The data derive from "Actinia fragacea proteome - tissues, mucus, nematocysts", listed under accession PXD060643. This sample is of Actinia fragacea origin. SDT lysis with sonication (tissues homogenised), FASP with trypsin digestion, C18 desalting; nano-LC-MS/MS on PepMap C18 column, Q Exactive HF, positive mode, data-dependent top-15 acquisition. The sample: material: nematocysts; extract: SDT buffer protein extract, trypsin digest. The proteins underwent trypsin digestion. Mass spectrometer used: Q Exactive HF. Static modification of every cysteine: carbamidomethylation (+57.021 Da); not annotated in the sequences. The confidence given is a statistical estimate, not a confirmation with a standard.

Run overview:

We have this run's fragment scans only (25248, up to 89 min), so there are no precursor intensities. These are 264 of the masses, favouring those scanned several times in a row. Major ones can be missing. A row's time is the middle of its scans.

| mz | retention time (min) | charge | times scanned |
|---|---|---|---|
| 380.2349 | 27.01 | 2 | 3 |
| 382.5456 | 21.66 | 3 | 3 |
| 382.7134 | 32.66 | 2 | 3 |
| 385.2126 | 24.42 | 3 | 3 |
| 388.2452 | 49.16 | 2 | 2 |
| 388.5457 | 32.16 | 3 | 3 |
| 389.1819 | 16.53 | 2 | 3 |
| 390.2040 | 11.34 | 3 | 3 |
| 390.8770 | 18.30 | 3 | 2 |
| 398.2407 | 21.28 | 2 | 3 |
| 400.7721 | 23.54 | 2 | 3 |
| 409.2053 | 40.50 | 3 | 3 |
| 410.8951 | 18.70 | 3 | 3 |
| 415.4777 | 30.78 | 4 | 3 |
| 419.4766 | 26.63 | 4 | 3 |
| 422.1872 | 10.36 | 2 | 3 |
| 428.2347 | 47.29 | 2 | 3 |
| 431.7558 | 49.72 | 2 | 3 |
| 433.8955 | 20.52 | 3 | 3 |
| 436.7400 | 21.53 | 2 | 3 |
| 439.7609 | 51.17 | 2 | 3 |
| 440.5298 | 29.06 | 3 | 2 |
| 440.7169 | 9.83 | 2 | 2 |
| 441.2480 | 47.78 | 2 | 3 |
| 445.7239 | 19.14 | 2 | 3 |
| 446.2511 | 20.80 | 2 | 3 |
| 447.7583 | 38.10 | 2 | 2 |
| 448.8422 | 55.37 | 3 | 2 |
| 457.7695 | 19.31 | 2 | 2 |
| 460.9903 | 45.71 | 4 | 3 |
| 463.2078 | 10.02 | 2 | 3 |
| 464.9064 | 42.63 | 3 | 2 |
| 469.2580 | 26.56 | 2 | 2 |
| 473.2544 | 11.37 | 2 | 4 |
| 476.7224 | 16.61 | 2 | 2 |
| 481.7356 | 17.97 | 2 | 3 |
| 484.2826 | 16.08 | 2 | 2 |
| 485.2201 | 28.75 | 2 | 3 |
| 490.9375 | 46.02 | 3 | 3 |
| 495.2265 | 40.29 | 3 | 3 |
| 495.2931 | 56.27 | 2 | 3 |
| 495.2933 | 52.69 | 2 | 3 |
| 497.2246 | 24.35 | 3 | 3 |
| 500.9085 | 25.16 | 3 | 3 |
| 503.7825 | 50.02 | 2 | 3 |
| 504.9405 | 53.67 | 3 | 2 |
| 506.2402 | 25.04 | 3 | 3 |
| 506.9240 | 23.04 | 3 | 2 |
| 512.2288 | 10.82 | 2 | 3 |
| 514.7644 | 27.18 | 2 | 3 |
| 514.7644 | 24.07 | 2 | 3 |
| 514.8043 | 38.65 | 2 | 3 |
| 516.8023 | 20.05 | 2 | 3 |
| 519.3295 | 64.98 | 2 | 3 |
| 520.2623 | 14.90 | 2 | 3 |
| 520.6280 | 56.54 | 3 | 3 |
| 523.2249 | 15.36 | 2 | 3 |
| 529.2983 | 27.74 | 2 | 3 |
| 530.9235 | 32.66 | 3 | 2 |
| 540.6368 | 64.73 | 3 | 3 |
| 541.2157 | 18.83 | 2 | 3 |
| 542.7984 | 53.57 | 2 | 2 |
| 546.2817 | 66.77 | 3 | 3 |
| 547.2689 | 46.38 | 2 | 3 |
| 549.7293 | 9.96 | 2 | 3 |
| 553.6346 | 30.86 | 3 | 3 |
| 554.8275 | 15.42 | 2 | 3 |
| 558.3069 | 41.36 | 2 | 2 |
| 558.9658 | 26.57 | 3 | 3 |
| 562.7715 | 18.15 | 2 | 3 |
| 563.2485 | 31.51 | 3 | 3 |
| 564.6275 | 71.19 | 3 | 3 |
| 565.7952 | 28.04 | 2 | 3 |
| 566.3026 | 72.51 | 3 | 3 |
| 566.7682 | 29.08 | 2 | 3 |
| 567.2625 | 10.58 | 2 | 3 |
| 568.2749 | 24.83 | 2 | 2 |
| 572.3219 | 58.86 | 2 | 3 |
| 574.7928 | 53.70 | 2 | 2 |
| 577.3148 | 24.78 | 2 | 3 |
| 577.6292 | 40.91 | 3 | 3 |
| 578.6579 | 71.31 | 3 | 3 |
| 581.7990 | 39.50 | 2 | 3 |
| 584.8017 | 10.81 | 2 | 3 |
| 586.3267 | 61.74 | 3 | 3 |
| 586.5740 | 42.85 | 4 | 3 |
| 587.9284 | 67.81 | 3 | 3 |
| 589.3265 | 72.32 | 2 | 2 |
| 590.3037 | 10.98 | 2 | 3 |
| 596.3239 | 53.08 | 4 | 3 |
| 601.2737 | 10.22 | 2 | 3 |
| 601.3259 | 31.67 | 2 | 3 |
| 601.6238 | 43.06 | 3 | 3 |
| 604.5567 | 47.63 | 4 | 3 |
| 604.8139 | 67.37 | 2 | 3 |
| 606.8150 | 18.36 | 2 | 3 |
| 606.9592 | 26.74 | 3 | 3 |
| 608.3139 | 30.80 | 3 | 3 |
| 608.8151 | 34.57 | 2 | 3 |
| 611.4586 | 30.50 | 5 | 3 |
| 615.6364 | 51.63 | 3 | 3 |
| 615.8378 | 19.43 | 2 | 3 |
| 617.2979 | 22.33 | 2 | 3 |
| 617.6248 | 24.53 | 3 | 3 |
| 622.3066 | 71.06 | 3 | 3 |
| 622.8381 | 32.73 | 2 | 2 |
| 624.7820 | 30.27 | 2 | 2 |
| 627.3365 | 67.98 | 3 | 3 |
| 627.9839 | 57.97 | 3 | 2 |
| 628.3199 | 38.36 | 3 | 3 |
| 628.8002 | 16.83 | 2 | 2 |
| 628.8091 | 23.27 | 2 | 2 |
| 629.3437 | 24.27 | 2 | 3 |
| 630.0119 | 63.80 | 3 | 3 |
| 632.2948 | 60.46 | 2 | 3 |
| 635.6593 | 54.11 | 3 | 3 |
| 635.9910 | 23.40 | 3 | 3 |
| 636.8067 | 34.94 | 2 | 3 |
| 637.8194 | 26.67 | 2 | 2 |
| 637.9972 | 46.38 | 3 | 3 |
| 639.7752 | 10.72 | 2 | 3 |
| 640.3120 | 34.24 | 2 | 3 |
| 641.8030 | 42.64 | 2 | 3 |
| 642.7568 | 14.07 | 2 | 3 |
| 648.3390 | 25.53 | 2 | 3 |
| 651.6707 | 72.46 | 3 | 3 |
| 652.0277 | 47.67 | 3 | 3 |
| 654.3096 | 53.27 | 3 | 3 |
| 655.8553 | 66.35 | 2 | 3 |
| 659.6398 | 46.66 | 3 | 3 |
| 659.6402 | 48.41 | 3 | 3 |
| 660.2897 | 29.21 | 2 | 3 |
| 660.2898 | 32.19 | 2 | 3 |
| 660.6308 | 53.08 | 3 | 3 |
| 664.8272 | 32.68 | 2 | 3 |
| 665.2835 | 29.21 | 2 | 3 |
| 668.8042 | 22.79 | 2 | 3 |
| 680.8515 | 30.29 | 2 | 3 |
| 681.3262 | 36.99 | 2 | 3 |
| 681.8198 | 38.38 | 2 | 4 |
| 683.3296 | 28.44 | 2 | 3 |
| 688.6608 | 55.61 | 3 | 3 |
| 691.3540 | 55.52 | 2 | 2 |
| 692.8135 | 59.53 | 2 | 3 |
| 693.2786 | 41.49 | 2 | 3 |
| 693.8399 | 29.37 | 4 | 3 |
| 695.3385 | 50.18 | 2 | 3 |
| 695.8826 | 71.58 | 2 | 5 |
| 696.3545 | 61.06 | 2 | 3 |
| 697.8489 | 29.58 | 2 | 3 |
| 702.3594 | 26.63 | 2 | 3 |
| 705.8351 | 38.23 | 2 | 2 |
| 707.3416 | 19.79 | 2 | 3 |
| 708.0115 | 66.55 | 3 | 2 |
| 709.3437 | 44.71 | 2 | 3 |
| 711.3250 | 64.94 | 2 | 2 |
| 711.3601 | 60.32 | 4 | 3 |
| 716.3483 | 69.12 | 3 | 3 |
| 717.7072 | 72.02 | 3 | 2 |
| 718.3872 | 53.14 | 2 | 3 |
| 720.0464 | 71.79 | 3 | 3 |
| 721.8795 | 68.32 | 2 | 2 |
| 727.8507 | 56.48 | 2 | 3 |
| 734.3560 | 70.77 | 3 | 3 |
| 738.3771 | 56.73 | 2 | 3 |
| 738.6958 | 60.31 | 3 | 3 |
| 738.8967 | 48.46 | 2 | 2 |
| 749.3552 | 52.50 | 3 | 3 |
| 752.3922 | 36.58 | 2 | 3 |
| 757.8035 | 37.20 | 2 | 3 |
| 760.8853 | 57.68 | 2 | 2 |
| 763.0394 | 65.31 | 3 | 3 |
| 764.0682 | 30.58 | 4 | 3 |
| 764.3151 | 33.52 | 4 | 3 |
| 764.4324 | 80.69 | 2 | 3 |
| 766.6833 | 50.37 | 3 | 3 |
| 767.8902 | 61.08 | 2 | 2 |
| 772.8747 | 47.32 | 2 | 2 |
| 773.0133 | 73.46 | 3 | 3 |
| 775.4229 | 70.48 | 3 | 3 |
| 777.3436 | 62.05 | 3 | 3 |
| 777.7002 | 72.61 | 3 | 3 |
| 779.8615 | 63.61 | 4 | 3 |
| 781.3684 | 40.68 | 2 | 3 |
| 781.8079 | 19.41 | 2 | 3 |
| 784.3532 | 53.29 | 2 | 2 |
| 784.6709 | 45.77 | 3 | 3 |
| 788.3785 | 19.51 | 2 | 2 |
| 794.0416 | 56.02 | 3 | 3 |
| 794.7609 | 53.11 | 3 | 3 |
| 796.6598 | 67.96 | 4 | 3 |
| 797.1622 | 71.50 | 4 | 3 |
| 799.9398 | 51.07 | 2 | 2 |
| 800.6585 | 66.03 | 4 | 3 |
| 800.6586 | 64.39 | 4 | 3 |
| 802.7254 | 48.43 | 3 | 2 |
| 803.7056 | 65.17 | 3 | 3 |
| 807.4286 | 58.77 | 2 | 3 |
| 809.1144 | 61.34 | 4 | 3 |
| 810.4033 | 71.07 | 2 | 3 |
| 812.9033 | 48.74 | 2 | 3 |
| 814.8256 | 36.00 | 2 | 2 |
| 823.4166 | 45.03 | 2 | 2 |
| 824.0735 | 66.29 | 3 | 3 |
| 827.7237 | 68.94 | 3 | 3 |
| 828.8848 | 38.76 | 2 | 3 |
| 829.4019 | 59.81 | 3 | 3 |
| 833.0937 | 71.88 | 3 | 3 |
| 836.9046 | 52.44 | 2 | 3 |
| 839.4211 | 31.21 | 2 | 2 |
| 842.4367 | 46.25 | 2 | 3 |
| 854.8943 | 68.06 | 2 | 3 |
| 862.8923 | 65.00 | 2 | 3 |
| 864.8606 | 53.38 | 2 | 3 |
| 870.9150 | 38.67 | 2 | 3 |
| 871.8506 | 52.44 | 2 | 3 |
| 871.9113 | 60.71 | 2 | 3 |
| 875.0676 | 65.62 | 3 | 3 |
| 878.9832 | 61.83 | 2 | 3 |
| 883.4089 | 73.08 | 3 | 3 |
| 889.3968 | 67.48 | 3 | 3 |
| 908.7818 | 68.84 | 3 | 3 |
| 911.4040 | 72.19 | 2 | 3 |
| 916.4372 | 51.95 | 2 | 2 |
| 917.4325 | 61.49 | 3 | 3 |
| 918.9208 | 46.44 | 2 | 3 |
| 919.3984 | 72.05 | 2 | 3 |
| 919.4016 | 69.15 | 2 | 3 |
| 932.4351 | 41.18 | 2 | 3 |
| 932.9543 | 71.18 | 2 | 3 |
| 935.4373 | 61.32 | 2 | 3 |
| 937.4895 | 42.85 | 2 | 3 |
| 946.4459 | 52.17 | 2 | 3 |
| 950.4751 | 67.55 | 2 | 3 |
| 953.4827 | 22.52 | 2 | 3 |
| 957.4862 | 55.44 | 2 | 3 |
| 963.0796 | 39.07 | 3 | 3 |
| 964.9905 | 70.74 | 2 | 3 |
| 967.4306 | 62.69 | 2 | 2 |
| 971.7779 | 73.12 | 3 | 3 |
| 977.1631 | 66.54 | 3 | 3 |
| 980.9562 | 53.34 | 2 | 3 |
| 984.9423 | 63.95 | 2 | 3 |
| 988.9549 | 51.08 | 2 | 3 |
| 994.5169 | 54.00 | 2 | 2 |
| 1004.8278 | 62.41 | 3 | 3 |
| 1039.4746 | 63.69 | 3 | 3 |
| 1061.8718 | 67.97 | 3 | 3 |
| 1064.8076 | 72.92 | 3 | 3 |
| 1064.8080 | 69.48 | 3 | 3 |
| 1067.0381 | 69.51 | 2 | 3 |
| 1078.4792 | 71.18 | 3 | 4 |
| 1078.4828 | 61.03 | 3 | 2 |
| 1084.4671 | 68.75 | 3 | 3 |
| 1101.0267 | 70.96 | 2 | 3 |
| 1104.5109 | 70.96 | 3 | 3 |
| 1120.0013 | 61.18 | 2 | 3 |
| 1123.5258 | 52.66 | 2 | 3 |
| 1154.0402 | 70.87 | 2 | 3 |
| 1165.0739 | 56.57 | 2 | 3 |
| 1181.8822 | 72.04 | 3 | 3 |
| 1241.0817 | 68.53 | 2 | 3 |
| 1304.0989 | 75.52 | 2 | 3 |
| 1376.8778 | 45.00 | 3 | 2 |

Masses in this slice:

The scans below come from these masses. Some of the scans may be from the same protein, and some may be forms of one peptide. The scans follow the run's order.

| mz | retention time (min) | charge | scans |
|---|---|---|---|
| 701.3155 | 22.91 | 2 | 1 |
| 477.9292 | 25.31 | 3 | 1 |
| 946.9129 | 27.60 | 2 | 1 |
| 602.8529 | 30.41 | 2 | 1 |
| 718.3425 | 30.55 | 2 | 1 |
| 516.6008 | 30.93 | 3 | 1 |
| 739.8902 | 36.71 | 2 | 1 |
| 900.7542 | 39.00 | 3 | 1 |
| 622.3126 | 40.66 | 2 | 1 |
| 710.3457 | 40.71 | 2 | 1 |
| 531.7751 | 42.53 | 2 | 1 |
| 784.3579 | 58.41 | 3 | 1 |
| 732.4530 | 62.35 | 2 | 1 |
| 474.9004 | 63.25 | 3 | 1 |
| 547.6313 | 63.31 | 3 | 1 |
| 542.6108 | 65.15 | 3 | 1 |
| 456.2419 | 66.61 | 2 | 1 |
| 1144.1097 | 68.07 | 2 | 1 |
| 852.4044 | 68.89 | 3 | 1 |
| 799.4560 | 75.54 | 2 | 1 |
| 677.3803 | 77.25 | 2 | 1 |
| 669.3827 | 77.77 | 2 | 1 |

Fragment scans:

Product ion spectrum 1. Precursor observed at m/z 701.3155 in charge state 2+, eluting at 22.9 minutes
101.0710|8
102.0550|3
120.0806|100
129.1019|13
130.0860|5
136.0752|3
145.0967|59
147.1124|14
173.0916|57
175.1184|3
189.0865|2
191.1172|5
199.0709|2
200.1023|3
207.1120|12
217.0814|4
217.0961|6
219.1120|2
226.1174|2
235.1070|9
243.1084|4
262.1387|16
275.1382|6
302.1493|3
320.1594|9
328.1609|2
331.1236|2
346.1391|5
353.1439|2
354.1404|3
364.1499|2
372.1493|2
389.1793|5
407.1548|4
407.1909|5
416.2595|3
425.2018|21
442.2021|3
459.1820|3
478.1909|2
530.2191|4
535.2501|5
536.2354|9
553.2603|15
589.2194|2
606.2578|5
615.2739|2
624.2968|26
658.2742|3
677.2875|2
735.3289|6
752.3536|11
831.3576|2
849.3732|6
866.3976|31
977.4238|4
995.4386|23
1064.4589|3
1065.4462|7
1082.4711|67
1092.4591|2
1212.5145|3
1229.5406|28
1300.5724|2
First choice: no confident match

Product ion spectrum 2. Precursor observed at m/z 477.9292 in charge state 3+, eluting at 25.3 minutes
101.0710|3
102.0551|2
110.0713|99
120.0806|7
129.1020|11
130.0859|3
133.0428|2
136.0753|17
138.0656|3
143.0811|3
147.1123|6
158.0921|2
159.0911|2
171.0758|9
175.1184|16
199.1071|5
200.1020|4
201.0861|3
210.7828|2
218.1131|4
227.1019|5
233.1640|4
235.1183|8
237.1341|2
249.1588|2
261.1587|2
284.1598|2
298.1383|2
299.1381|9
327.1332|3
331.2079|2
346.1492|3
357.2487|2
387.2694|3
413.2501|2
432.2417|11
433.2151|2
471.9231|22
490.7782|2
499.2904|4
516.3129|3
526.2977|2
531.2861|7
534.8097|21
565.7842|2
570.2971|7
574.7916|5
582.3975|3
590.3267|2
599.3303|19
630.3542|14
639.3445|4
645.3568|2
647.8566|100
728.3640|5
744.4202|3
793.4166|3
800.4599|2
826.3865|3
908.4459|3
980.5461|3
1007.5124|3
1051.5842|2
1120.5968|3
First choice: HPEAPRVEEVIR (confident)
From: Uncharacterized protein LOC116288165 isoform X2 (LOC116288165, A0A6P8H5N4, Actinia tenebrosa)
Annotation: 102.0551: immonium E | 110.0713: immonium H | 158.0921: y1-NH3 | 175.1184: y1 | 199.1071: int PE-CO | 201.0861: int EA | 227.1019: int PE | 235.1183: b2 | 298.1383: int PEA | 346.1492: b3-H2O | 387.2694: y3 | 432.2417: y11³⁺ | 471.9231: precursor-H2O³⁺ | 490.7782: y8-NH3²⁺ | 499.2904: y8²⁺ | 516.3129: y4 | 526.2977: y9-NH3²⁺ | 534.8097: y9²⁺ | 590.3267: y10-H2O²⁺ | 599.3303: y10²⁺ | 639.3445: y11-NH3²⁺ | 645.3568: y5 | 647.8566: y11²⁺ | 744.4202: y6 | 980.5461: y8-NH3 | 1051.5842: y9-NH3

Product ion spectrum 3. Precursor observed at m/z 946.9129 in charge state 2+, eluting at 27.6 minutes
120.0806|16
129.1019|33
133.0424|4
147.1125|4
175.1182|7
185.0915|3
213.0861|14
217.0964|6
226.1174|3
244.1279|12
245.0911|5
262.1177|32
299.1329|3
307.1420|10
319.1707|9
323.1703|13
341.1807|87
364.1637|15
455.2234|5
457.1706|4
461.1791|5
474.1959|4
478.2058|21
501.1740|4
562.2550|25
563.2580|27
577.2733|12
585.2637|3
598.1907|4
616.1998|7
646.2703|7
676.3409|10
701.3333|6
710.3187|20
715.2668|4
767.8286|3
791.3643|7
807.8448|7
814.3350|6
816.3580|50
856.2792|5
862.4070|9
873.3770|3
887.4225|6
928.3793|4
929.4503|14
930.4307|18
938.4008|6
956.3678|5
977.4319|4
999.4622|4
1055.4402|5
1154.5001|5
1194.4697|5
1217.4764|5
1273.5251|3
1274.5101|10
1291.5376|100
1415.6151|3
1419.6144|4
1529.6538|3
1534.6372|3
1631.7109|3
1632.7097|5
First choice: FNPDKPGCDADVVNGCK (confident)
From: Uncharacterized protein LOC116295164 (LOC116295164, A0A6P8I1K6, Actinia tenebrosa)
Annotation: 120.0806: immonium F | 129.1019: y1-H2O | 133.0424: immonium C(cam) | 147.1125: y1 | 185.0915: int PD-CO | 213.0861: int PD | 244.1279: int DK | 245.0911: b2-NH3 | 262.1177: b2 | 307.1420: y2 | 341.1807: int PDK | 364.1637: y3 | 455.2234: int NPDK | 457.1706: b4-NH3 | 461.1791: y4-NH3 | 474.1959: b4 | 478.2058: y4 | 501.1740: int PGCDA | 577.2733: y5 | 585.2637: b5-NH3 | 616.1998: int PGCDAD | 646.2703: y12²⁺ | 676.3409: y6 | 710.3187: y13²⁺ | 767.8286: y14²⁺ | 791.3643: y7 | 807.8448: y15-NH3²⁺ | 816.3580: y15²⁺ | 862.4070: y8 | 873.3770: y16²⁺ | 938.4008: precursor-NH3²⁺ | 977.4319: y9 | 1194.4697: y11 | 1217.4764: b11 | 1273.5251: y12-H2O | 1274.5101: y12-NH3 | 1291.5376: y12 | 1415.6151: b13 | 1419.6144: y13 | 1529.6538: b14 | 1534.6372: y14 | 1631.7109: y15 | 1632.7097: y15 13C

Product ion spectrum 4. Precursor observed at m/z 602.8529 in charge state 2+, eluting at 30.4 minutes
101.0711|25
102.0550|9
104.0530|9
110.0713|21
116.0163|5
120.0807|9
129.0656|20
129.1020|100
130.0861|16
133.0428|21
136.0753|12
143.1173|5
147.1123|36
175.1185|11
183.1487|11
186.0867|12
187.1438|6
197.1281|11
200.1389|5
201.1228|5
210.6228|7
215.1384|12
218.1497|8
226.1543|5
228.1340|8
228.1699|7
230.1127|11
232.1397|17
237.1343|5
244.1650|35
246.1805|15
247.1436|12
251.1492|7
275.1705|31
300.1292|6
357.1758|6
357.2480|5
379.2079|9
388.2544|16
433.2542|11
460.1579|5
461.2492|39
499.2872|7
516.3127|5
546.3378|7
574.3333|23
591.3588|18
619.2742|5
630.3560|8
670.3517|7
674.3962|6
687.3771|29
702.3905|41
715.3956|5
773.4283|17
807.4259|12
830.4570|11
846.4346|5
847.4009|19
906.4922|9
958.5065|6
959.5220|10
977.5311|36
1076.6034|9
First choice: KVAVTTDMIVK (confident)
From: Protamine-like protein (LOC116306939, A0A6P8IZH7, Actinia tenebrosa)
Annotation: 104.0530: immonium M | 129.1020: y1-H2O | 130.0861: y1-NH3 | 147.1123: y1 | 228.1699: b2 | 246.1805: y2 | 715.3956: b7 | 807.4259: y7 | 846.4346: b8 | 906.4922: y8 | 959.5220: b9 | 977.5311: y9 | 1076.6034: y10

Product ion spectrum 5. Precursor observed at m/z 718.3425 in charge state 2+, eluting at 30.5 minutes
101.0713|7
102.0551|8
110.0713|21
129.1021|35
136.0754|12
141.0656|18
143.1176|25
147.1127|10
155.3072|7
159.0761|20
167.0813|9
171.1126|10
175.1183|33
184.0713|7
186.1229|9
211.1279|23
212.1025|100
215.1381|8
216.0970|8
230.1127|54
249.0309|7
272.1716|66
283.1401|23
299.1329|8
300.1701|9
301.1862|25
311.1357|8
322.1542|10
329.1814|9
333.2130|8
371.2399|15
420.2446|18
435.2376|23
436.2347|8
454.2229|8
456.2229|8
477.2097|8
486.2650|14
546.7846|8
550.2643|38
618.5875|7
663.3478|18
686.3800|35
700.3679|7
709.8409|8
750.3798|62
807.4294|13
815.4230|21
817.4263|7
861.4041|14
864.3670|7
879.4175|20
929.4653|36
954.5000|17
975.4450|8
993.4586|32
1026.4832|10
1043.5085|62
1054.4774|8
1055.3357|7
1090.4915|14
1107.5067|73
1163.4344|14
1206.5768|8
First choice: GTAVNNESIDIM(ox)R (probable)
From: Uncharacterized protein LOC116295164 (LOC116295164, A0A6P8I1K6, Actinia tenebrosa)
Annotation: 102.0551: immonium E | 141.0656: b2-H2O | 143.1176: int AV-CO | 159.0761: b2 | 171.1126: int AV | 175.1183: y1 | 212.1025: b3-H2O | 230.1127: b3 | 301.1862: a4 | 322.1542: y2 | 329.1814: b4 | 371.2399: y3-CH4SO | 435.2376: y3 | 486.2650: y4-CH4SO | 550.2643: y4 | 663.3478: y5 | 686.3800: y6-CH4SO | 750.3798: y6 | 815.4230: y7-CH4SO | 861.4041: y7-H2O | 879.4175: y7 | 929.4653: y8-CH4SO | 975.4450: y8-H2O | 993.4586: y8 | 1043.5085: y9-CH4SO | 1107.5067: y9 | 1206.5768: y10

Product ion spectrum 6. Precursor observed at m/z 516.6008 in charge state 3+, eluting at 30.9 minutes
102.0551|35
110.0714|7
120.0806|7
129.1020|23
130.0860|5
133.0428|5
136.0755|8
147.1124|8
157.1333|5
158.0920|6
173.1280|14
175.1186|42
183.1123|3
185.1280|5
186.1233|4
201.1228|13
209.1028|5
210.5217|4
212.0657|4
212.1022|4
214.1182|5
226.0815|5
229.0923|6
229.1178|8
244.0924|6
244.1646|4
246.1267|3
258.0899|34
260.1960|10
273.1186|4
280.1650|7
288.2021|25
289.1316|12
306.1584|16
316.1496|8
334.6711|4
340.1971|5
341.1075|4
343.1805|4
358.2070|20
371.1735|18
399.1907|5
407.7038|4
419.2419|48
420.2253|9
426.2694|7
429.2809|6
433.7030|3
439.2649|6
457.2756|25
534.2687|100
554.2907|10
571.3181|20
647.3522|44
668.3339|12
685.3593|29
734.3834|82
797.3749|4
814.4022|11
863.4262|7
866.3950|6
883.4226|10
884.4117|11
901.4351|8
First choice: KGTAVNNESIDIMR (confident)
From: Uncharacterized protein LOC116295164 (LOC116295164, A0A6P8I1K6, Actinia tenebrosa)
Annotation: 102.0551: immonium E | 158.0920: y1-NH3 | 173.1280: int SI-CO | 175.1186: y1 | 183.1123: int SI-H2O | 186.1233: b2 | 201.1228: int SI | 214.1182: int VN | 226.0815: int NE-H2O | 229.0923: int NN | 229.1178: int ID | 244.0924: int NE | 289.1316: y2-NH3 | 306.1584: y2 | 316.1496: int SID | 334.6711: b7-NH3²⁺ | 340.1971: b4-H2O | 343.1805: b7²⁺ | 358.2070: b4 | 399.1907: b8-NH3²⁺ | 407.7038: b8²⁺ | 419.2419: y3 | 429.2809: a5 | 439.2649: b5-H2O | 457.2756: b5 | 534.2687: y4 | 554.2907: b6-NH3 | 571.3181: b6 | 647.3522: y5 | 668.3339: b7-NH3 | 685.3593: b7 | 734.3834: y6 | 797.3749: b8-NH3 | 814.4022: b8 | 863.4262: y7 | 883.4226: b9-H2O | 884.4117: b9-NH3 | 901.4351: b9

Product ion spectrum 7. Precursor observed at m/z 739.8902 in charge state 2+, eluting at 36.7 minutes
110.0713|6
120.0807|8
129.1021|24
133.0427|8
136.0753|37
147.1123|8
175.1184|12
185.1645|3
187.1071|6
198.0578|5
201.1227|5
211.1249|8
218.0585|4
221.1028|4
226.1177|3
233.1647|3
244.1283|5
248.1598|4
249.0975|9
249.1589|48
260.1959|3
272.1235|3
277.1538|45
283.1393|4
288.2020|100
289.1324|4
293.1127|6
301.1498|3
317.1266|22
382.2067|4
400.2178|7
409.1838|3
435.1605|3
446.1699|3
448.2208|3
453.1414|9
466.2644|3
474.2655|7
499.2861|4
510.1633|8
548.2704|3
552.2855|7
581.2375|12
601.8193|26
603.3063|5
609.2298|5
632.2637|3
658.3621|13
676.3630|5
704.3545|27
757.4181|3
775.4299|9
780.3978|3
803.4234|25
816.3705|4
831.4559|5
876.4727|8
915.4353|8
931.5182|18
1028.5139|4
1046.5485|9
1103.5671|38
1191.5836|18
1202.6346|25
First choice: YLVGDKVTEADIR (probable)
From: Uncharacterized protein LOC116295164 (LOC116295164, A0A6P8I1K6, Actinia tenebrosa)
Annotation: 136.0753: immonium Y | 175.1184: y1 | 201.1227: int VT | 244.1283: int DK | 249.1589: a2 | 272.1235: int VGD | 277.1538: b2 | 288.2020: y2 | 301.1498: int GDK | 400.2178: int VGDK | 466.2644: y8²⁺ | 474.2655: y4 | 548.2704: b5 | 552.2855: y10²⁺ | 601.8193: y11²⁺ | 603.3063: y5 | 658.3621: y12²⁺ | 676.3630: b6 | 704.3545: y6 | 757.4181: b7-H2O | 775.4299: b7 | 803.4234: y7 | 876.4727: b8 | 931.5182: y8 | 1046.5485: y9 | 1103.5671: y10 | 1191.5836: b11 | 1202.6346: y11

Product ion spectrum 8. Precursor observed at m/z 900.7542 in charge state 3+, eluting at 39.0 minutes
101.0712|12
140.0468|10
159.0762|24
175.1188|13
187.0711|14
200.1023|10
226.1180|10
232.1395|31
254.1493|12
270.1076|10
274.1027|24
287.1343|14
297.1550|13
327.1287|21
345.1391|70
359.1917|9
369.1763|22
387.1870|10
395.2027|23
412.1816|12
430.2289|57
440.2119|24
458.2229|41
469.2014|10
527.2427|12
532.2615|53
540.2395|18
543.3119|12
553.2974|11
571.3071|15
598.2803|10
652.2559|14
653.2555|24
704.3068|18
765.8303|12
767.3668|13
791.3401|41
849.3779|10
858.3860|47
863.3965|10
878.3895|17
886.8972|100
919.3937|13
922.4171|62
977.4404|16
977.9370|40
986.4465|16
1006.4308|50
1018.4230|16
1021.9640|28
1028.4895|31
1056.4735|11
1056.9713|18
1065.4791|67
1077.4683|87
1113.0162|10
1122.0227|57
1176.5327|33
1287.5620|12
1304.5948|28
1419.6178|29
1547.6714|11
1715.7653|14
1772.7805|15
First choice: unassigned

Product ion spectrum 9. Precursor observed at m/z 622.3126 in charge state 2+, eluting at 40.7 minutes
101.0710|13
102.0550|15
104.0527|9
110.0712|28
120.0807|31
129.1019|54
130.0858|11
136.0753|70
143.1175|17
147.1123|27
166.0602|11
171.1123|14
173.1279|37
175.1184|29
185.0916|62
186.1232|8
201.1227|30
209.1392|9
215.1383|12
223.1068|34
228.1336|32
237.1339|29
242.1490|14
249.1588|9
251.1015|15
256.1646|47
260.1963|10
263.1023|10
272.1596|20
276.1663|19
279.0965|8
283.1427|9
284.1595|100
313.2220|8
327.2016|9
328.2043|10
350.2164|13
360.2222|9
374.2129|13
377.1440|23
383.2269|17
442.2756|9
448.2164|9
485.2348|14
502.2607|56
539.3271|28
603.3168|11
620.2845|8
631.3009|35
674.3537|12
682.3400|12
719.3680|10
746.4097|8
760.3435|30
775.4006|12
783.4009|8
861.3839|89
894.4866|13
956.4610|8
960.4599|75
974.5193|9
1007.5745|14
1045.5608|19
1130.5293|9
First choice: (ac)-AAVVTEEPETR (confident)
From: Methionine aminopeptidase 2 (LOC116300448, A0A6P8ICC5, Actinia tenebrosa)
Annotation: 102.0550: immonium E | 175.1184: y1 | 185.0916: b2 | 256.1646: a3 | 276.1663: y2 | 284.1595: b3 | 383.2269: b4 | 485.2348: y4-NH3 | 502.2607: y4 | 631.3009: y5 | 760.3435: y6 | 861.3839: y7 | 960.4599: y8

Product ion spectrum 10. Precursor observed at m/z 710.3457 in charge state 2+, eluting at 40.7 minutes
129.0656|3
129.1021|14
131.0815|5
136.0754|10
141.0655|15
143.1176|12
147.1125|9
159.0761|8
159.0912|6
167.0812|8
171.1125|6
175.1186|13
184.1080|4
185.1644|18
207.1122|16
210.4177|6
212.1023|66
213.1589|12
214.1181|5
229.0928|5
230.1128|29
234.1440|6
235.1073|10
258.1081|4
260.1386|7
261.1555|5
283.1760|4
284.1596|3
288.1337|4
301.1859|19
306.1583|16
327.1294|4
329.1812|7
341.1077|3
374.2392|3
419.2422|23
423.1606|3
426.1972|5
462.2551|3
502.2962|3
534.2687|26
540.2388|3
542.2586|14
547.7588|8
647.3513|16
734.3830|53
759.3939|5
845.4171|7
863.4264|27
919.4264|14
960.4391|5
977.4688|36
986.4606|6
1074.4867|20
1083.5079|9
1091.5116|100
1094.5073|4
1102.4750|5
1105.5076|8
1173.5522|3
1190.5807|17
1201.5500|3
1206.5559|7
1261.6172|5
Against scan 5, the neutral mass is about 15.99 Da lighter. Recurring here: that scan's b2, b3, b4 and y1. Shifted by that mass: scan 5's y2 to 306.1583, y3 to 419.2422, y4 to 534.2687, y5 to 647.3513, y6 to 734.3830.
First choice: GTAVNNESIDIMR (confident)
From: Uncharacterized protein LOC116295164 (LOC116295164, A0A6P8I1K6, Actinia tenebrosa)
Annotation: 131.0815: a2 | 141.0655: b2-H2O | 143.1176: int AV-CO | 159.0761: b2 | 171.1125: int AV | 175.1186: y1 | 212.1023: b3-H2O | 214.1181: int VN | 229.0928: int NN | 230.1128: b3 | 301.1859: a4 | 306.1583: y2 | 329.1812: b4 | 419.2422: y3 | 426.1972: b5-NH3 | 534.2687: y4 | 540.2388: b6-NH3 | 647.3513: y5 | 734.3830: y6 | 845.4171: y7-H2O | 863.4264: y7 | 960.4391: y8-NH3 | 977.4688: y8 | 1074.4867: y9-NH3 | 1091.5116: y9 | 1173.5522: y10-NH3 | 1190.5807: y10 | 1261.6172: y11
Probably co-isolated: VLTWCQEQINK/2 at m/z 709.86, with 147.1125: y1 | 213.1589: b2 | 261.1555: y2 | 374.2392: y3 | 502.2962: y4 | 759.3939: y6 | 919.4264: y7 | 1105.5076: y8 | 1206.5559: y9

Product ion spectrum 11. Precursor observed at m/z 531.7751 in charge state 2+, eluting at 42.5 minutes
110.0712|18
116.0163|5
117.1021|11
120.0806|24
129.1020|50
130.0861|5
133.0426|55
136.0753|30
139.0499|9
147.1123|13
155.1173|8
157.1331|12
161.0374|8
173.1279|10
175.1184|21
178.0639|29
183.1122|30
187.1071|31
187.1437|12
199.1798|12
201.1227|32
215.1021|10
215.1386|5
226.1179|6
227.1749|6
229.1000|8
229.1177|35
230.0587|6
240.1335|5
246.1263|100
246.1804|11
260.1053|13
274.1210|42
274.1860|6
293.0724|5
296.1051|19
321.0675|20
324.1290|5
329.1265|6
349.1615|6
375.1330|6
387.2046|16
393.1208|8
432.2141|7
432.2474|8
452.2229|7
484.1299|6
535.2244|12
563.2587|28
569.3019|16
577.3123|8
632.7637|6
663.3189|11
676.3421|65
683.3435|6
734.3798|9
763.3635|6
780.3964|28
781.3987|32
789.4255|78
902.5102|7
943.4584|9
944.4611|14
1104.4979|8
First choice: CLILMQER (confident)
From: Uncharacterized protein LOC116288165 isoform X2 (LOC116288165, A0A6P8H5N4, Actinia tenebrosa)
Annotation: 133.0426: a1 | 175.1184: y1 | 246.1263: a2 | 274.1210: b2 | 387.2046: b3 | 432.2141: y3 | 563.2587: y4 | 676.3421: y5 | 789.4255: y6 | 902.5102: y7

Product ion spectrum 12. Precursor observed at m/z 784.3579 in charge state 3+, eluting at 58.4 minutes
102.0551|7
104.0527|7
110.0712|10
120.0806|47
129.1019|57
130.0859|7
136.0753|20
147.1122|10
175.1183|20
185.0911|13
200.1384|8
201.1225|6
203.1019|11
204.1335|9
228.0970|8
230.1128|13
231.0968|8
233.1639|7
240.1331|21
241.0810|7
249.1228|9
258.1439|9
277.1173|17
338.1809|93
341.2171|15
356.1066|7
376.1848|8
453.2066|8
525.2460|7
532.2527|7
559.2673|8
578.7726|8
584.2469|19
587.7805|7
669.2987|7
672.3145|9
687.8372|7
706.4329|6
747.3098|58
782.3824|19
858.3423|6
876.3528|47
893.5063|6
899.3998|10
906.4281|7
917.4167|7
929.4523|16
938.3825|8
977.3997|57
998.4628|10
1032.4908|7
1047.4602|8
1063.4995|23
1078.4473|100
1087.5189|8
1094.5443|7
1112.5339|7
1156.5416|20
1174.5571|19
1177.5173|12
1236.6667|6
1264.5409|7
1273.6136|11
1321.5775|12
First choice: KEPPCGLFTGSVTTEYMDYR (confident)
From: Uncharacterized protein LOC116288165 isoform X2 (LOC116288165, A0A6P8H5N4, Actinia tenebrosa)
Annotation: 102.0551: immonium E | 104.0527: immonium M | 120.0806: immonium F | 136.0753: immonium Y | 175.1183: y1 | 185.0911: int TT-H2O | 201.1225: int VT | 203.1019: int TT | 231.0968: int TE | 240.1331: b2-H2O | 249.1228: int FT | 258.1439: b2 | 338.1809: y2 | 453.2066: y3 | 525.2460: int PPCGL | 578.7726: b11-H2O²⁺ | 584.2469: y4 | 587.7805: b11²⁺ | 669.2987: b6 | 672.3145: int PPCGLF | 687.8372: b13²⁺ | 747.3098: y5 | 782.3824: b7 | 858.3423: y6-H2O | 876.3528: y6 | 929.4523: b8 | 977.3997: y7 | 1047.4602: y18²⁺ | 1078.4473: y8 | 1087.5189: b10 | 1156.5416: b11-H2O | 1174.5571: b11 | 1177.5173: y9 | 1264.5409: y10 | 1273.6136: b12 | 1321.5775: y11

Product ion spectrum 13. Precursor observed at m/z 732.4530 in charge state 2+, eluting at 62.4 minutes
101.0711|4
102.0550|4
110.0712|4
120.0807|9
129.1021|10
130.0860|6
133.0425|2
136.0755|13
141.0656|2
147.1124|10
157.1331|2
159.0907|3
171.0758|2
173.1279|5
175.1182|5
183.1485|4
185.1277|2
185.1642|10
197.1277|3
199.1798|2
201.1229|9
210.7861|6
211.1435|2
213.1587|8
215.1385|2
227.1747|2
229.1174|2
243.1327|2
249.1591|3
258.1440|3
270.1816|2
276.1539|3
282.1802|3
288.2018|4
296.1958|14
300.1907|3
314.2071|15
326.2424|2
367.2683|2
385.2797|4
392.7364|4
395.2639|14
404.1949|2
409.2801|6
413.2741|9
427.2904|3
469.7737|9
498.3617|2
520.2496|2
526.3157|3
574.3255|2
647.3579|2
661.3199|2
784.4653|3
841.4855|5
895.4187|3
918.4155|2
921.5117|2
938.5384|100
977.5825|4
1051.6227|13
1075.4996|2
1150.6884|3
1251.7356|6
First choice: IVTVLPGPIATNIR (confident)
From: Dehydrogenase/reductase SDR family member 7-like (LOC116299333, A0A6P8I768, Actinia tenebrosa)
Annotation: 157.1331: int IA-CO | 173.1279: int VT-CO | 175.1182: y1 | 183.1485: int LP-CO | 185.1277: int IA | 185.1642: a2 | 201.1229: int VT | 211.1435: int LP | 213.1587: b2 | 282.1802: int PIA | 288.2018: y2 | 296.1958: b3-H2O | 300.1907: int VTV | 314.2071: b3 | 385.2797: a4 | 392.7364: y7²⁺ | 395.2639: b4-H2O | 413.2741: b4 | 469.7737: y9²⁺ | 526.3157: y10²⁺ | 574.3255: y5 | 784.4653: y7 | 841.4855: y8 | 921.5117: y9-NH3 | 938.5384: y9 | 1051.6227: y10 | 1150.6884: y11 | 1251.7356: y12

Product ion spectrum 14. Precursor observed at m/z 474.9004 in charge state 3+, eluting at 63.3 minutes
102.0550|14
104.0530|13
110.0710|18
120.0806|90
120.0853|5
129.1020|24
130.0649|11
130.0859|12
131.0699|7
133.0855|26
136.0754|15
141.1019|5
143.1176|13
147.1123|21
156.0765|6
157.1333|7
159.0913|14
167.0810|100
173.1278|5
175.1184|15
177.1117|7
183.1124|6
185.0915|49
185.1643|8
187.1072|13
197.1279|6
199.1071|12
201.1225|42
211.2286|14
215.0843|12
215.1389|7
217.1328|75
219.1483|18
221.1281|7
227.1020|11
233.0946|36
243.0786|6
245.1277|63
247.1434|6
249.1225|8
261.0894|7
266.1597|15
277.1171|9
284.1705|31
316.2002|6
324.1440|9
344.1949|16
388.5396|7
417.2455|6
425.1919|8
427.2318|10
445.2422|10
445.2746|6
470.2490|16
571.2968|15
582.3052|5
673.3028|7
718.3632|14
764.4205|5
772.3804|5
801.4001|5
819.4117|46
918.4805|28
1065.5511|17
First choice: EMPFVTFTWHK (confident)
From: Tumor protein p63-regulated gene 1 protein-like (LOC116308404, A0A6P8J4V1, Actinia tenebrosa)
Annotation: 102.0550: a1 | 104.0530: immonium M | 110.0710: immonium H | 120.0806: immonium F | 129.1020: y1-H2O | 130.0859: y1-NH3 | 147.1123: y1 | 159.0913: immonium W | 233.0946: a2 | 243.0786: b2-H2O | 261.0894: b2 | 266.1597: y2-H2O | 284.1705: y2 | 344.1949: int PFV | 425.1919: int TWH | 445.2422: int PFVT | 470.2490: y3 | 571.2968: y4 | 718.3632: y5 | 801.4001: y6-H2O | 819.4117: y6 | 918.4805: y7 | 1065.5511: y8

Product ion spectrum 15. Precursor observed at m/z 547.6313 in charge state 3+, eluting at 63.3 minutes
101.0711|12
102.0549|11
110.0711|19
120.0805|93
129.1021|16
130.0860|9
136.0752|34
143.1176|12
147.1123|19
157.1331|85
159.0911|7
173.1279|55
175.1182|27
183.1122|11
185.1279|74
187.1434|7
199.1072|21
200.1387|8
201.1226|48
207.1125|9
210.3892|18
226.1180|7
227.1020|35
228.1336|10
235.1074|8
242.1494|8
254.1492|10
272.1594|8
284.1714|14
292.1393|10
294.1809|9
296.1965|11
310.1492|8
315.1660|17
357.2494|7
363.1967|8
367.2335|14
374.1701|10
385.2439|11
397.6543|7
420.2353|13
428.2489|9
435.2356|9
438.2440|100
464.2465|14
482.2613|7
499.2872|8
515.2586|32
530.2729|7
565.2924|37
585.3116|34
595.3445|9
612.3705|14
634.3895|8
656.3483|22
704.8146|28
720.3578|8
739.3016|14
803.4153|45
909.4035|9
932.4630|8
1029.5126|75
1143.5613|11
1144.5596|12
First choice: IAISLNPEFAFPGHK (confident)
From: Protein unc-45 homolog B (LOC116306886, A0A6P8J088, Actinia tenebrosa)
Annotation: 102.0549: immonium E | 110.0711: immonium H | 120.0805: immonium F | 129.1021: y1-H2O | 130.0860: y1-NH3 | 147.1123: y1 | 157.1331: a2 | 173.1279: int IS-CO | 183.1122: int IS-H2O | 185.1279: b2 | 199.1072: int PE-CO | 200.1387: int LN-CO | 201.1226: int IS | 227.1020: int PE | 228.1336: int LN | 254.1492: int AIS-H2O | 272.1594: int AIS | 284.1714: y2 | 292.1393: int PGH | 315.1660: int SLN | 357.2494: a4 | 367.2335: b4-H2O | 374.1701: int PEF | 385.2439: b4 | 420.2353: y4-H2O | 428.2489: int ISLN | 438.2440: y4 | 515.2586: y9²⁺ | 585.3116: y5 | 595.3445: b6-NH3 | 612.3705: b6 | 656.3483: y6 | 803.4153: y7 | 932.4630: y8 | 1029.5126: y9 | 1143.5613: y10 | 1144.5596: y10 13C

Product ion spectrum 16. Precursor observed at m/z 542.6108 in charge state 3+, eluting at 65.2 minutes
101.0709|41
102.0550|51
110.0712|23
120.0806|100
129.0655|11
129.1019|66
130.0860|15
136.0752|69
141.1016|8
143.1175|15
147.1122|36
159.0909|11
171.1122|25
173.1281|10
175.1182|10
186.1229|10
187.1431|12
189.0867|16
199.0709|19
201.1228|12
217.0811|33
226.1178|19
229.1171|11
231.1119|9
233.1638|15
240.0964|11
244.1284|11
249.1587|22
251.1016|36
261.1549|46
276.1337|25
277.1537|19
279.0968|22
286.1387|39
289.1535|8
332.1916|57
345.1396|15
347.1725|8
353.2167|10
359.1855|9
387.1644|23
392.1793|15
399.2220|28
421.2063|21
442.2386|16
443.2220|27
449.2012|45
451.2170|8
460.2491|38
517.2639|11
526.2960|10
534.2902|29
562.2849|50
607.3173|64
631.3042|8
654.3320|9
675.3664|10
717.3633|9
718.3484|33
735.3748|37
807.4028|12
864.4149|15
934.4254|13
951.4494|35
First choice: IGLDYLSEQFQANK (confident)
From: Uncharacterized protein LOC116288165 isoform X2 (LOC116288165, A0A6P8H5N4, Actinia tenebrosa)
Annotation: 101.0709: immonium Q | 102.0550: immonium E | 120.0806: immonium F | 129.1019: y1-H2O | 130.0860: y1-NH3 | 136.0752: immonium Y | 143.1175: a2 | 147.1122: y1 | 171.1122: b2 | 173.1281: int LS-CO | 189.0867: int SE-CO | 199.0709: int SE-H2O | 201.1228: int LS | 217.0811: int SE | 229.1171: int LD | 244.1284: y2-NH3 | 249.1587: int YL-CO | 251.1016: int DY-CO | 261.1549: y2 | 276.1337: int QF | 277.1537: int YL | 279.0968: int DY | 286.1387: int GLD | 332.1916: y3 | 345.1396: int SEQ | 347.1725: int FQA | 392.1793: int LDY | 399.2220: b4 | 442.2386: y4-H2O | 443.2220: y4-NH3 | 449.2012: int GLDY | 460.2491: y4 | 534.2902: a5 | 562.2849: b5 | 607.3173: y5 | 675.3664: b6 | 718.3484: y6-NH3 | 735.3748: y6 | 864.4149: y7 | 934.4254: y8-NH3 | 951.4494: y8

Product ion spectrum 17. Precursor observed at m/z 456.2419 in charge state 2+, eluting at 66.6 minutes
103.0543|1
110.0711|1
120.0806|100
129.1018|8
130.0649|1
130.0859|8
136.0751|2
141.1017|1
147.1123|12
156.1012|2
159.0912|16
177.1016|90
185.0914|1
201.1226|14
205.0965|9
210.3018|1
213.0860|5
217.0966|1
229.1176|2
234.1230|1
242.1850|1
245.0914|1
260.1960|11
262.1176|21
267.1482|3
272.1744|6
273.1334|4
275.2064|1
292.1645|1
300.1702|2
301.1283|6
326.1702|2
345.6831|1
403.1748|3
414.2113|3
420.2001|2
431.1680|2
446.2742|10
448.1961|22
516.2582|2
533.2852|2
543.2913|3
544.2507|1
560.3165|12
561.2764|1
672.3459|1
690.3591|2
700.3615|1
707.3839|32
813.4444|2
First choice: GFFNWIK (confident)
From: Uncharacterized protein LOC116295164 (LOC116295164, A0A6P8I1K6, Actinia tenebrosa)
Annotation: 120.0806: immonium F | 129.1018: y1-H2O | 130.0859: y1-NH3 | 147.1123: y1 | 159.0912: immonium W | 177.1016: a2 | 205.0965: b2 | 234.1230: int FN-CO | 242.1850: y2-H2O | 260.1960: y2 | 262.1176: int FN | 272.1744: int WI-CO | 273.1334: int NW-CO | 300.1702: int WI | 301.1283: int NW | 345.6831: y5-NH3²⁺ | 414.2113: int NWI | 446.2742: y3 | 448.1961: b4-H2O | 543.2913: y4-NH3 | 560.3165: y4 | 561.2764: int FNWI | 690.3591: y5-NH3 | 707.3839: y5

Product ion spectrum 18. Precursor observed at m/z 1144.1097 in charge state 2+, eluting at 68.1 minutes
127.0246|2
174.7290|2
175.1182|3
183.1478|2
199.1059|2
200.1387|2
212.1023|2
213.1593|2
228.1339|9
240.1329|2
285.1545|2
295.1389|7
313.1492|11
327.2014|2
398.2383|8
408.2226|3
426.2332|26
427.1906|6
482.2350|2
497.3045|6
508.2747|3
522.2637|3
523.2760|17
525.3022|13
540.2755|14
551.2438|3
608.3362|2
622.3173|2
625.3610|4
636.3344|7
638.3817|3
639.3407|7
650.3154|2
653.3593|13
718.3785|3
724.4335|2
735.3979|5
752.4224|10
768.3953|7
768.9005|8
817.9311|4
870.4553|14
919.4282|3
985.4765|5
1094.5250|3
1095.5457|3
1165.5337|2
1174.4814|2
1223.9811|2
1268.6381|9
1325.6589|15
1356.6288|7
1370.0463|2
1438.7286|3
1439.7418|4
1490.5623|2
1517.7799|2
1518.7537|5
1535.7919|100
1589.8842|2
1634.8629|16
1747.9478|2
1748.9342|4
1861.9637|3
First choice: INPTNIVPIGPSVDFSLPHNR (confident)
From: Uncharacterized protein LOC116295164 (LOC116295164, A0A6P8I1K6, Actinia tenebrosa)
Annotation: 175.1182: y1 | 199.1059: int PT | 200.1387: a2 | 212.1023: int NP | 213.1593: int IV | 228.1339: b2 | 295.1389: int NPT-H2O | 313.1492: int NPT | 327.2014: int NIV | 398.2383: a4 | 408.2226: b4-H2O | 426.2332: b4 | 427.1906: int NPTN | 522.2637: b5-H2O | 523.2760: y4 | 525.3022: int PTNIV | 540.2755: b5 | 625.3610: a6 | 636.3344: b6-NH3 | 653.3593: b6 | 724.4335: a7 | 735.3979: b7-NH3 | 752.4224: b7 | 768.3953: y14²⁺ | 768.9005: y14²⁺ 13C | 817.9311: y15²⁺ | 870.4553: y7 | 985.4765: y8 | 1268.6381: y11 | 1325.6589: y12 | 1438.7286: y13 | 1439.7418: y13 13C | 1517.7799: y14-H2O | 1518.7537: y14-NH3 | 1535.7919: y14 | 1634.8629: y15 | 1747.9478: y16 | 1861.9637: y17

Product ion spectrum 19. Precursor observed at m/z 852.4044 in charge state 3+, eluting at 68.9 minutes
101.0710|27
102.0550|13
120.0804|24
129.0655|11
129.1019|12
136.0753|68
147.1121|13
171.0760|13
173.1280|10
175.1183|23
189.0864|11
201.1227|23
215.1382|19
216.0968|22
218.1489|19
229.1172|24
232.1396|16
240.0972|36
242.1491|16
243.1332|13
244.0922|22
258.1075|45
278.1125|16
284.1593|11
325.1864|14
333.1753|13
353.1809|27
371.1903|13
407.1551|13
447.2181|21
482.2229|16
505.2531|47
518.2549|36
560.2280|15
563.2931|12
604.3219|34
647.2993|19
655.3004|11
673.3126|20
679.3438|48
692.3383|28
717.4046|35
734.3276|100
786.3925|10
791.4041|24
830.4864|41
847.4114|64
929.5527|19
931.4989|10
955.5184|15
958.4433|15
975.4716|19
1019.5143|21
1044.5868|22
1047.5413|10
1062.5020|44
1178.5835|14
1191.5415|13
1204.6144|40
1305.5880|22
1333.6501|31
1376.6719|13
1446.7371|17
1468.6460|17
First choice: STQQDLLTSIYNESQISEANDAK (likely)
Annotation: 101.0710: immonium Q | 102.0550: immonium E | 129.1019: y1-H2O | 136.0753: immonium Y | 147.1121: y1 | 171.0760: b2-H2O | 189.0864: b2 | 201.1227: y2-NH3 | 218.1489: y2 | 333.1753: y3 | 407.1551: int YNE | 447.2181: y4 | 518.2549: y5 | 560.2280: b5 | 647.2993: y6 | 655.3004: b6-H2O | 673.3126: b6 | 734.3276: y7 | 786.3925: b7 | 847.4114: y8 | 958.4433: y9-NH3 | 975.4716: y9 | 1062.5020: y10 | 1191.5415: y11 | 1305.5880: y12 | 1468.6460: y13

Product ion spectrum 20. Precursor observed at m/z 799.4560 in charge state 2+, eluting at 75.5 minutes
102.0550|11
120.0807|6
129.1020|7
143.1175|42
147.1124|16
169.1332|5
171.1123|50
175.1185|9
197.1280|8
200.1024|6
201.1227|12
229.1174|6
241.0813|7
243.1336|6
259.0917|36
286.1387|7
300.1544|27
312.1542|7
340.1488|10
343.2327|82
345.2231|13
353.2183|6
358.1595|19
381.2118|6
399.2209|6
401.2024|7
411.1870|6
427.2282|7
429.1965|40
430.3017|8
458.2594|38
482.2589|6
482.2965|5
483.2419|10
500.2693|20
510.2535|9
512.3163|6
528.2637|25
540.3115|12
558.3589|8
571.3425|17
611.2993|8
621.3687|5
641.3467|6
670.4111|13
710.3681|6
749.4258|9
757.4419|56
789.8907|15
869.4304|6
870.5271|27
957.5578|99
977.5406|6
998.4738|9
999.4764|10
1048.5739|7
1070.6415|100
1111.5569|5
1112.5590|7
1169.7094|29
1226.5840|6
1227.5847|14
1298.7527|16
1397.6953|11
First choice: GLEEVISISVLDPVK (confident)
From: Uncharacterized protein LOC116295164 (LOC116295164, A0A6P8I1K6, Actinia tenebrosa)
Annotation: 102.0550: immonium E | 129.1020: y1-H2O | 143.1175: a2 | 147.1124: y1 | 169.1332: int PV-CO | 171.1123: b2 | 197.1280: int PV | 201.1227: int IS | 229.1174: int EV | 241.0813: int EE-H2O | 243.1336: int LE | 259.0917: int EE | 300.1544: b3 | 312.1542: int DPV | 340.1488: int EEV-H2O | 343.2327: y3 | 358.1595: int EEV | 401.2024: a4 | 411.1870: b4-H2O | 429.1965: b4 | 458.2594: y4 | 500.2693: a5 | 510.2535: b5-H2O | 528.2637: b5 | 571.3425: y5 | 641.3467: b6 | 670.4111: y6 | 710.3681: b7-H2O | 757.4419: y7 | 870.5271: y8 | 957.5578: y9 | 1070.6415: y10 | 1169.7094: y11 | 1298.7527: y12

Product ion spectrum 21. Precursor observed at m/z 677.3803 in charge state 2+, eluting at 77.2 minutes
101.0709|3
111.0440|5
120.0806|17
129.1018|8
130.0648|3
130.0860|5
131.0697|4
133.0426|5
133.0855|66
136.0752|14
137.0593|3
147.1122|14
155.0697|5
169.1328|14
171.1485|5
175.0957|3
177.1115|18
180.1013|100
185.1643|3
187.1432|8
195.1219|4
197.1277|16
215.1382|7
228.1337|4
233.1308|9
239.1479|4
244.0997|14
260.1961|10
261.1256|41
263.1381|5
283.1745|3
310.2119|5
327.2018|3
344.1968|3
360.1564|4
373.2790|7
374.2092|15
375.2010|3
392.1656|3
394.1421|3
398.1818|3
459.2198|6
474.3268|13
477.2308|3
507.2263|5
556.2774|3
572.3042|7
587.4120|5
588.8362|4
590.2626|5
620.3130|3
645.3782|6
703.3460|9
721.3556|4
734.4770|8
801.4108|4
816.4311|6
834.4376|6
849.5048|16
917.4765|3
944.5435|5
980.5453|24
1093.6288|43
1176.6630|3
First choice: LM(ox)LMDFITLLK (confident)
From: Uncharacterized protein LOC116288165 isoform X2 (LOC116288165, A0A6P8H5N4, Actinia tenebrosa)
Annotation: 120.0806: immonium F | 129.1018: y1-H2O | 130.0860: y1-NH3 | 147.1122: y1 | 197.1277: b2-CH4SO | 233.1308: a2 | 260.1961: y2 | 261.1256: b2 | 310.2119: b3-CH4SO | 360.1564: int LMD | 373.2790: y3 | 374.2092: b3 | 392.1656: int M(ox)LM | 394.1421: int MDF | 474.3268: y4 | 477.2308: int DFIT | 507.2263: int LMDF | 556.2774: b5-CH4SO | 587.4120: y5 | 645.3782: precursor-CH4SO²⁺ | 703.3460: b6-CH4SO | 734.4770: y6 | 816.4311: b7-CH4SO | 849.5048: y7 | 917.4765: b8-CH4SO | 980.5453: y8 | 1093.6288: y9 | 1176.6630: y10-CH4SO

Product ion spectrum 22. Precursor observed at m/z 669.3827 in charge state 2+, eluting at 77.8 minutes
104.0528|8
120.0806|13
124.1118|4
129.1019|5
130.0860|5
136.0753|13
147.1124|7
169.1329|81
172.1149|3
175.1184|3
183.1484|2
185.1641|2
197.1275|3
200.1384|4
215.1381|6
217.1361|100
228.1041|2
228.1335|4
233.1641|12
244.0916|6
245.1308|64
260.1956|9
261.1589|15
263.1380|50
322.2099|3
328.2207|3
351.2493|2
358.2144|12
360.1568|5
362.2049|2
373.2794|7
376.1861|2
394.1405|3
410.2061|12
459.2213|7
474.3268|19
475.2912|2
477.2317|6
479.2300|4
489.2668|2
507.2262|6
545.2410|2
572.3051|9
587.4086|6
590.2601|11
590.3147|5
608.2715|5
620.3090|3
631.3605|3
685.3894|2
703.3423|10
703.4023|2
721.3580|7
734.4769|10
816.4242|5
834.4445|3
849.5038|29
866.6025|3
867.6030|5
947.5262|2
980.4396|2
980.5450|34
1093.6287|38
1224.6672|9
Against scan 21, this peptide measures about 16.00 Da lighter. Recurring here: scan 21's y2, y3, y4, y5, y6, y7, y8 and y9. Shifted by that mass: that scan's b2 to 245.1308, b3 to 358.2144.
First choice: LMLMDFITLLK (confident)
From: Uncharacterized protein LOC116288165 isoform X2 (LOC116288165, A0A6P8H5N4, Actinia tenebrosa)
Annotation: 104.0528: immonium M | 120.0806: immonium F | 129.1019: y1-H2O | 130.0860: y1-NH3 | 147.1124: y1 | 197.1275: int IT-H2O | 215.1381: int IT | 217.1361: a2 | 233.1641: int FI-CO | 245.1308: b2 | 260.1956: y2 | 261.1589: int FI | 328.2207: int ITL | 358.2144: b3 | 360.1568: int LMD | 362.2049: int FIT | 373.2794: y3 | 376.1861: int DFI | 394.1405: int MDF | 474.3268: y4 | 475.2912: int FITL | 477.2317: int DFIT | 507.2262: int LMDF | 587.4086: y5 | 734.4769: y6 | 849.5038: y7 | 980.5450: y8 | 1093.6287: y9 | 1224.6672: y10

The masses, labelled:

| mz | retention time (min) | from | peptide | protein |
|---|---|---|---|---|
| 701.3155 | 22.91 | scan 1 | unlabelled | - |
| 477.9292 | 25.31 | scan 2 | HPEAPRVEEVIR | Uncharacterized protein LOC116288165 isoform X2 (A0A6P8H5N4) |
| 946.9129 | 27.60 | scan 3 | FNPDKPGCDADVVNGCK | Uncharacterized protein LOC116295164 (A0A6P8I1K6) |
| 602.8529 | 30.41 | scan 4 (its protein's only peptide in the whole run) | KVAVTTDMIVK | Protamine-like protein (A0A6P8IZH7) (rests on one peptide) |
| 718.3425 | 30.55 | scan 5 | GTAVNNESIDIM(ox)R | Uncharacterized protein LOC116295164 (A0A6P8I1K6) |
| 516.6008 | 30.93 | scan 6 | KGTAVNNESIDIMR | Uncharacterized protein LOC116295164 (A0A6P8I1K6) |
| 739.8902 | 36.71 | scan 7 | YLVGDKVTEADIR | Uncharacterized protein LOC116295164 (A0A6P8I1K6) |
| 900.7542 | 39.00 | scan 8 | unlabelled | - |
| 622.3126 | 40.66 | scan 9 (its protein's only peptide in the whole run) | (ac)-AAVVTEEPETR | Methionine aminopeptidase 2 (A0A6P8ICC5) (rests on one peptide) |
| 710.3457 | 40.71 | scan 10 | GTAVNNESIDIMR | Uncharacterized protein LOC116295164 (A0A6P8I1K6) |
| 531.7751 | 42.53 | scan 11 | CLILMQER | Uncharacterized protein LOC116288165 isoform X2 (A0A6P8H5N4) |
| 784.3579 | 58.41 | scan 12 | KEPPCGLFTGSVTTEYMDYR | Uncharacterized protein LOC116288165 isoform X2 (A0A6P8H5N4) |
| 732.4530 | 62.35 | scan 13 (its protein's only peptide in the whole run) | IVTVLPGPIATNIR | Dehydrogenase/reductase SDR family member 7-like (A0A6P8I768) (rests on one peptide) |
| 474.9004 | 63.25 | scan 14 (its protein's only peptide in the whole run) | EMPFVTFTWHK | Tumor protein p63-regulated gene 1 protein-like (A0A6P8J4V1) (rests on one peptide) |
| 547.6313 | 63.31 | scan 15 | IAISLNPEFAFPGHK | Protein unc-45 homolog B (A0A6P8J088) |
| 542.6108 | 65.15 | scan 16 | IGLDYLSEQFQANK | Uncharacterized protein LOC116288165 isoform X2 (A0A6P8H5N4) |
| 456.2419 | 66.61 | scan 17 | GFFNWIK | Uncharacterized protein LOC116295164 (A0A6P8I1K6) |
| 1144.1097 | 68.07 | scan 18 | INPTNIVPIGPSVDFSLPHNR | Uncharacterized protein LOC116295164 (A0A6P8I1K6) |
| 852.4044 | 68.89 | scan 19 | STQQDLLTSIYNESQISEANDAK (uncertain) | - |
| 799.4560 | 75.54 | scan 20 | GLEEVISISVLDPVK | Uncharacterized protein LOC116295164 (A0A6P8I1K6) |
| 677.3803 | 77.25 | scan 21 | LM(ox)LMDFITLLK | Uncharacterized protein LOC116288165 isoform X2 (A0A6P8H5N4) |
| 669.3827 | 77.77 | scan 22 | LMLMDFITLLK | Uncharacterized protein LOC116288165 isoform X2 (A0A6P8H5N4) |

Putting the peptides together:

- Scans 2, 11, 12, 16, 21 and 22: 5 peptides of Uncharacterized protein LOC116288165 isoform X2 (LOC116288165, A0A6P8H5N4, Actinia tenebrosa). These scans cover residues 65-78, 83-90, 104-114, 171-190 and 243-254 of its 265 residues.
- Scans 3, 5, 6, 7, 10, 17, 18 and 20: 7 peptides of Uncharacterized protein LOC116295164 (LOC116295164, A0A6P8I1K6, Actinia tenebrosa). These scans cover residues 4-10, 46-60, 68-84, 111-124, 203-215 and 277-297 of its 300 residues.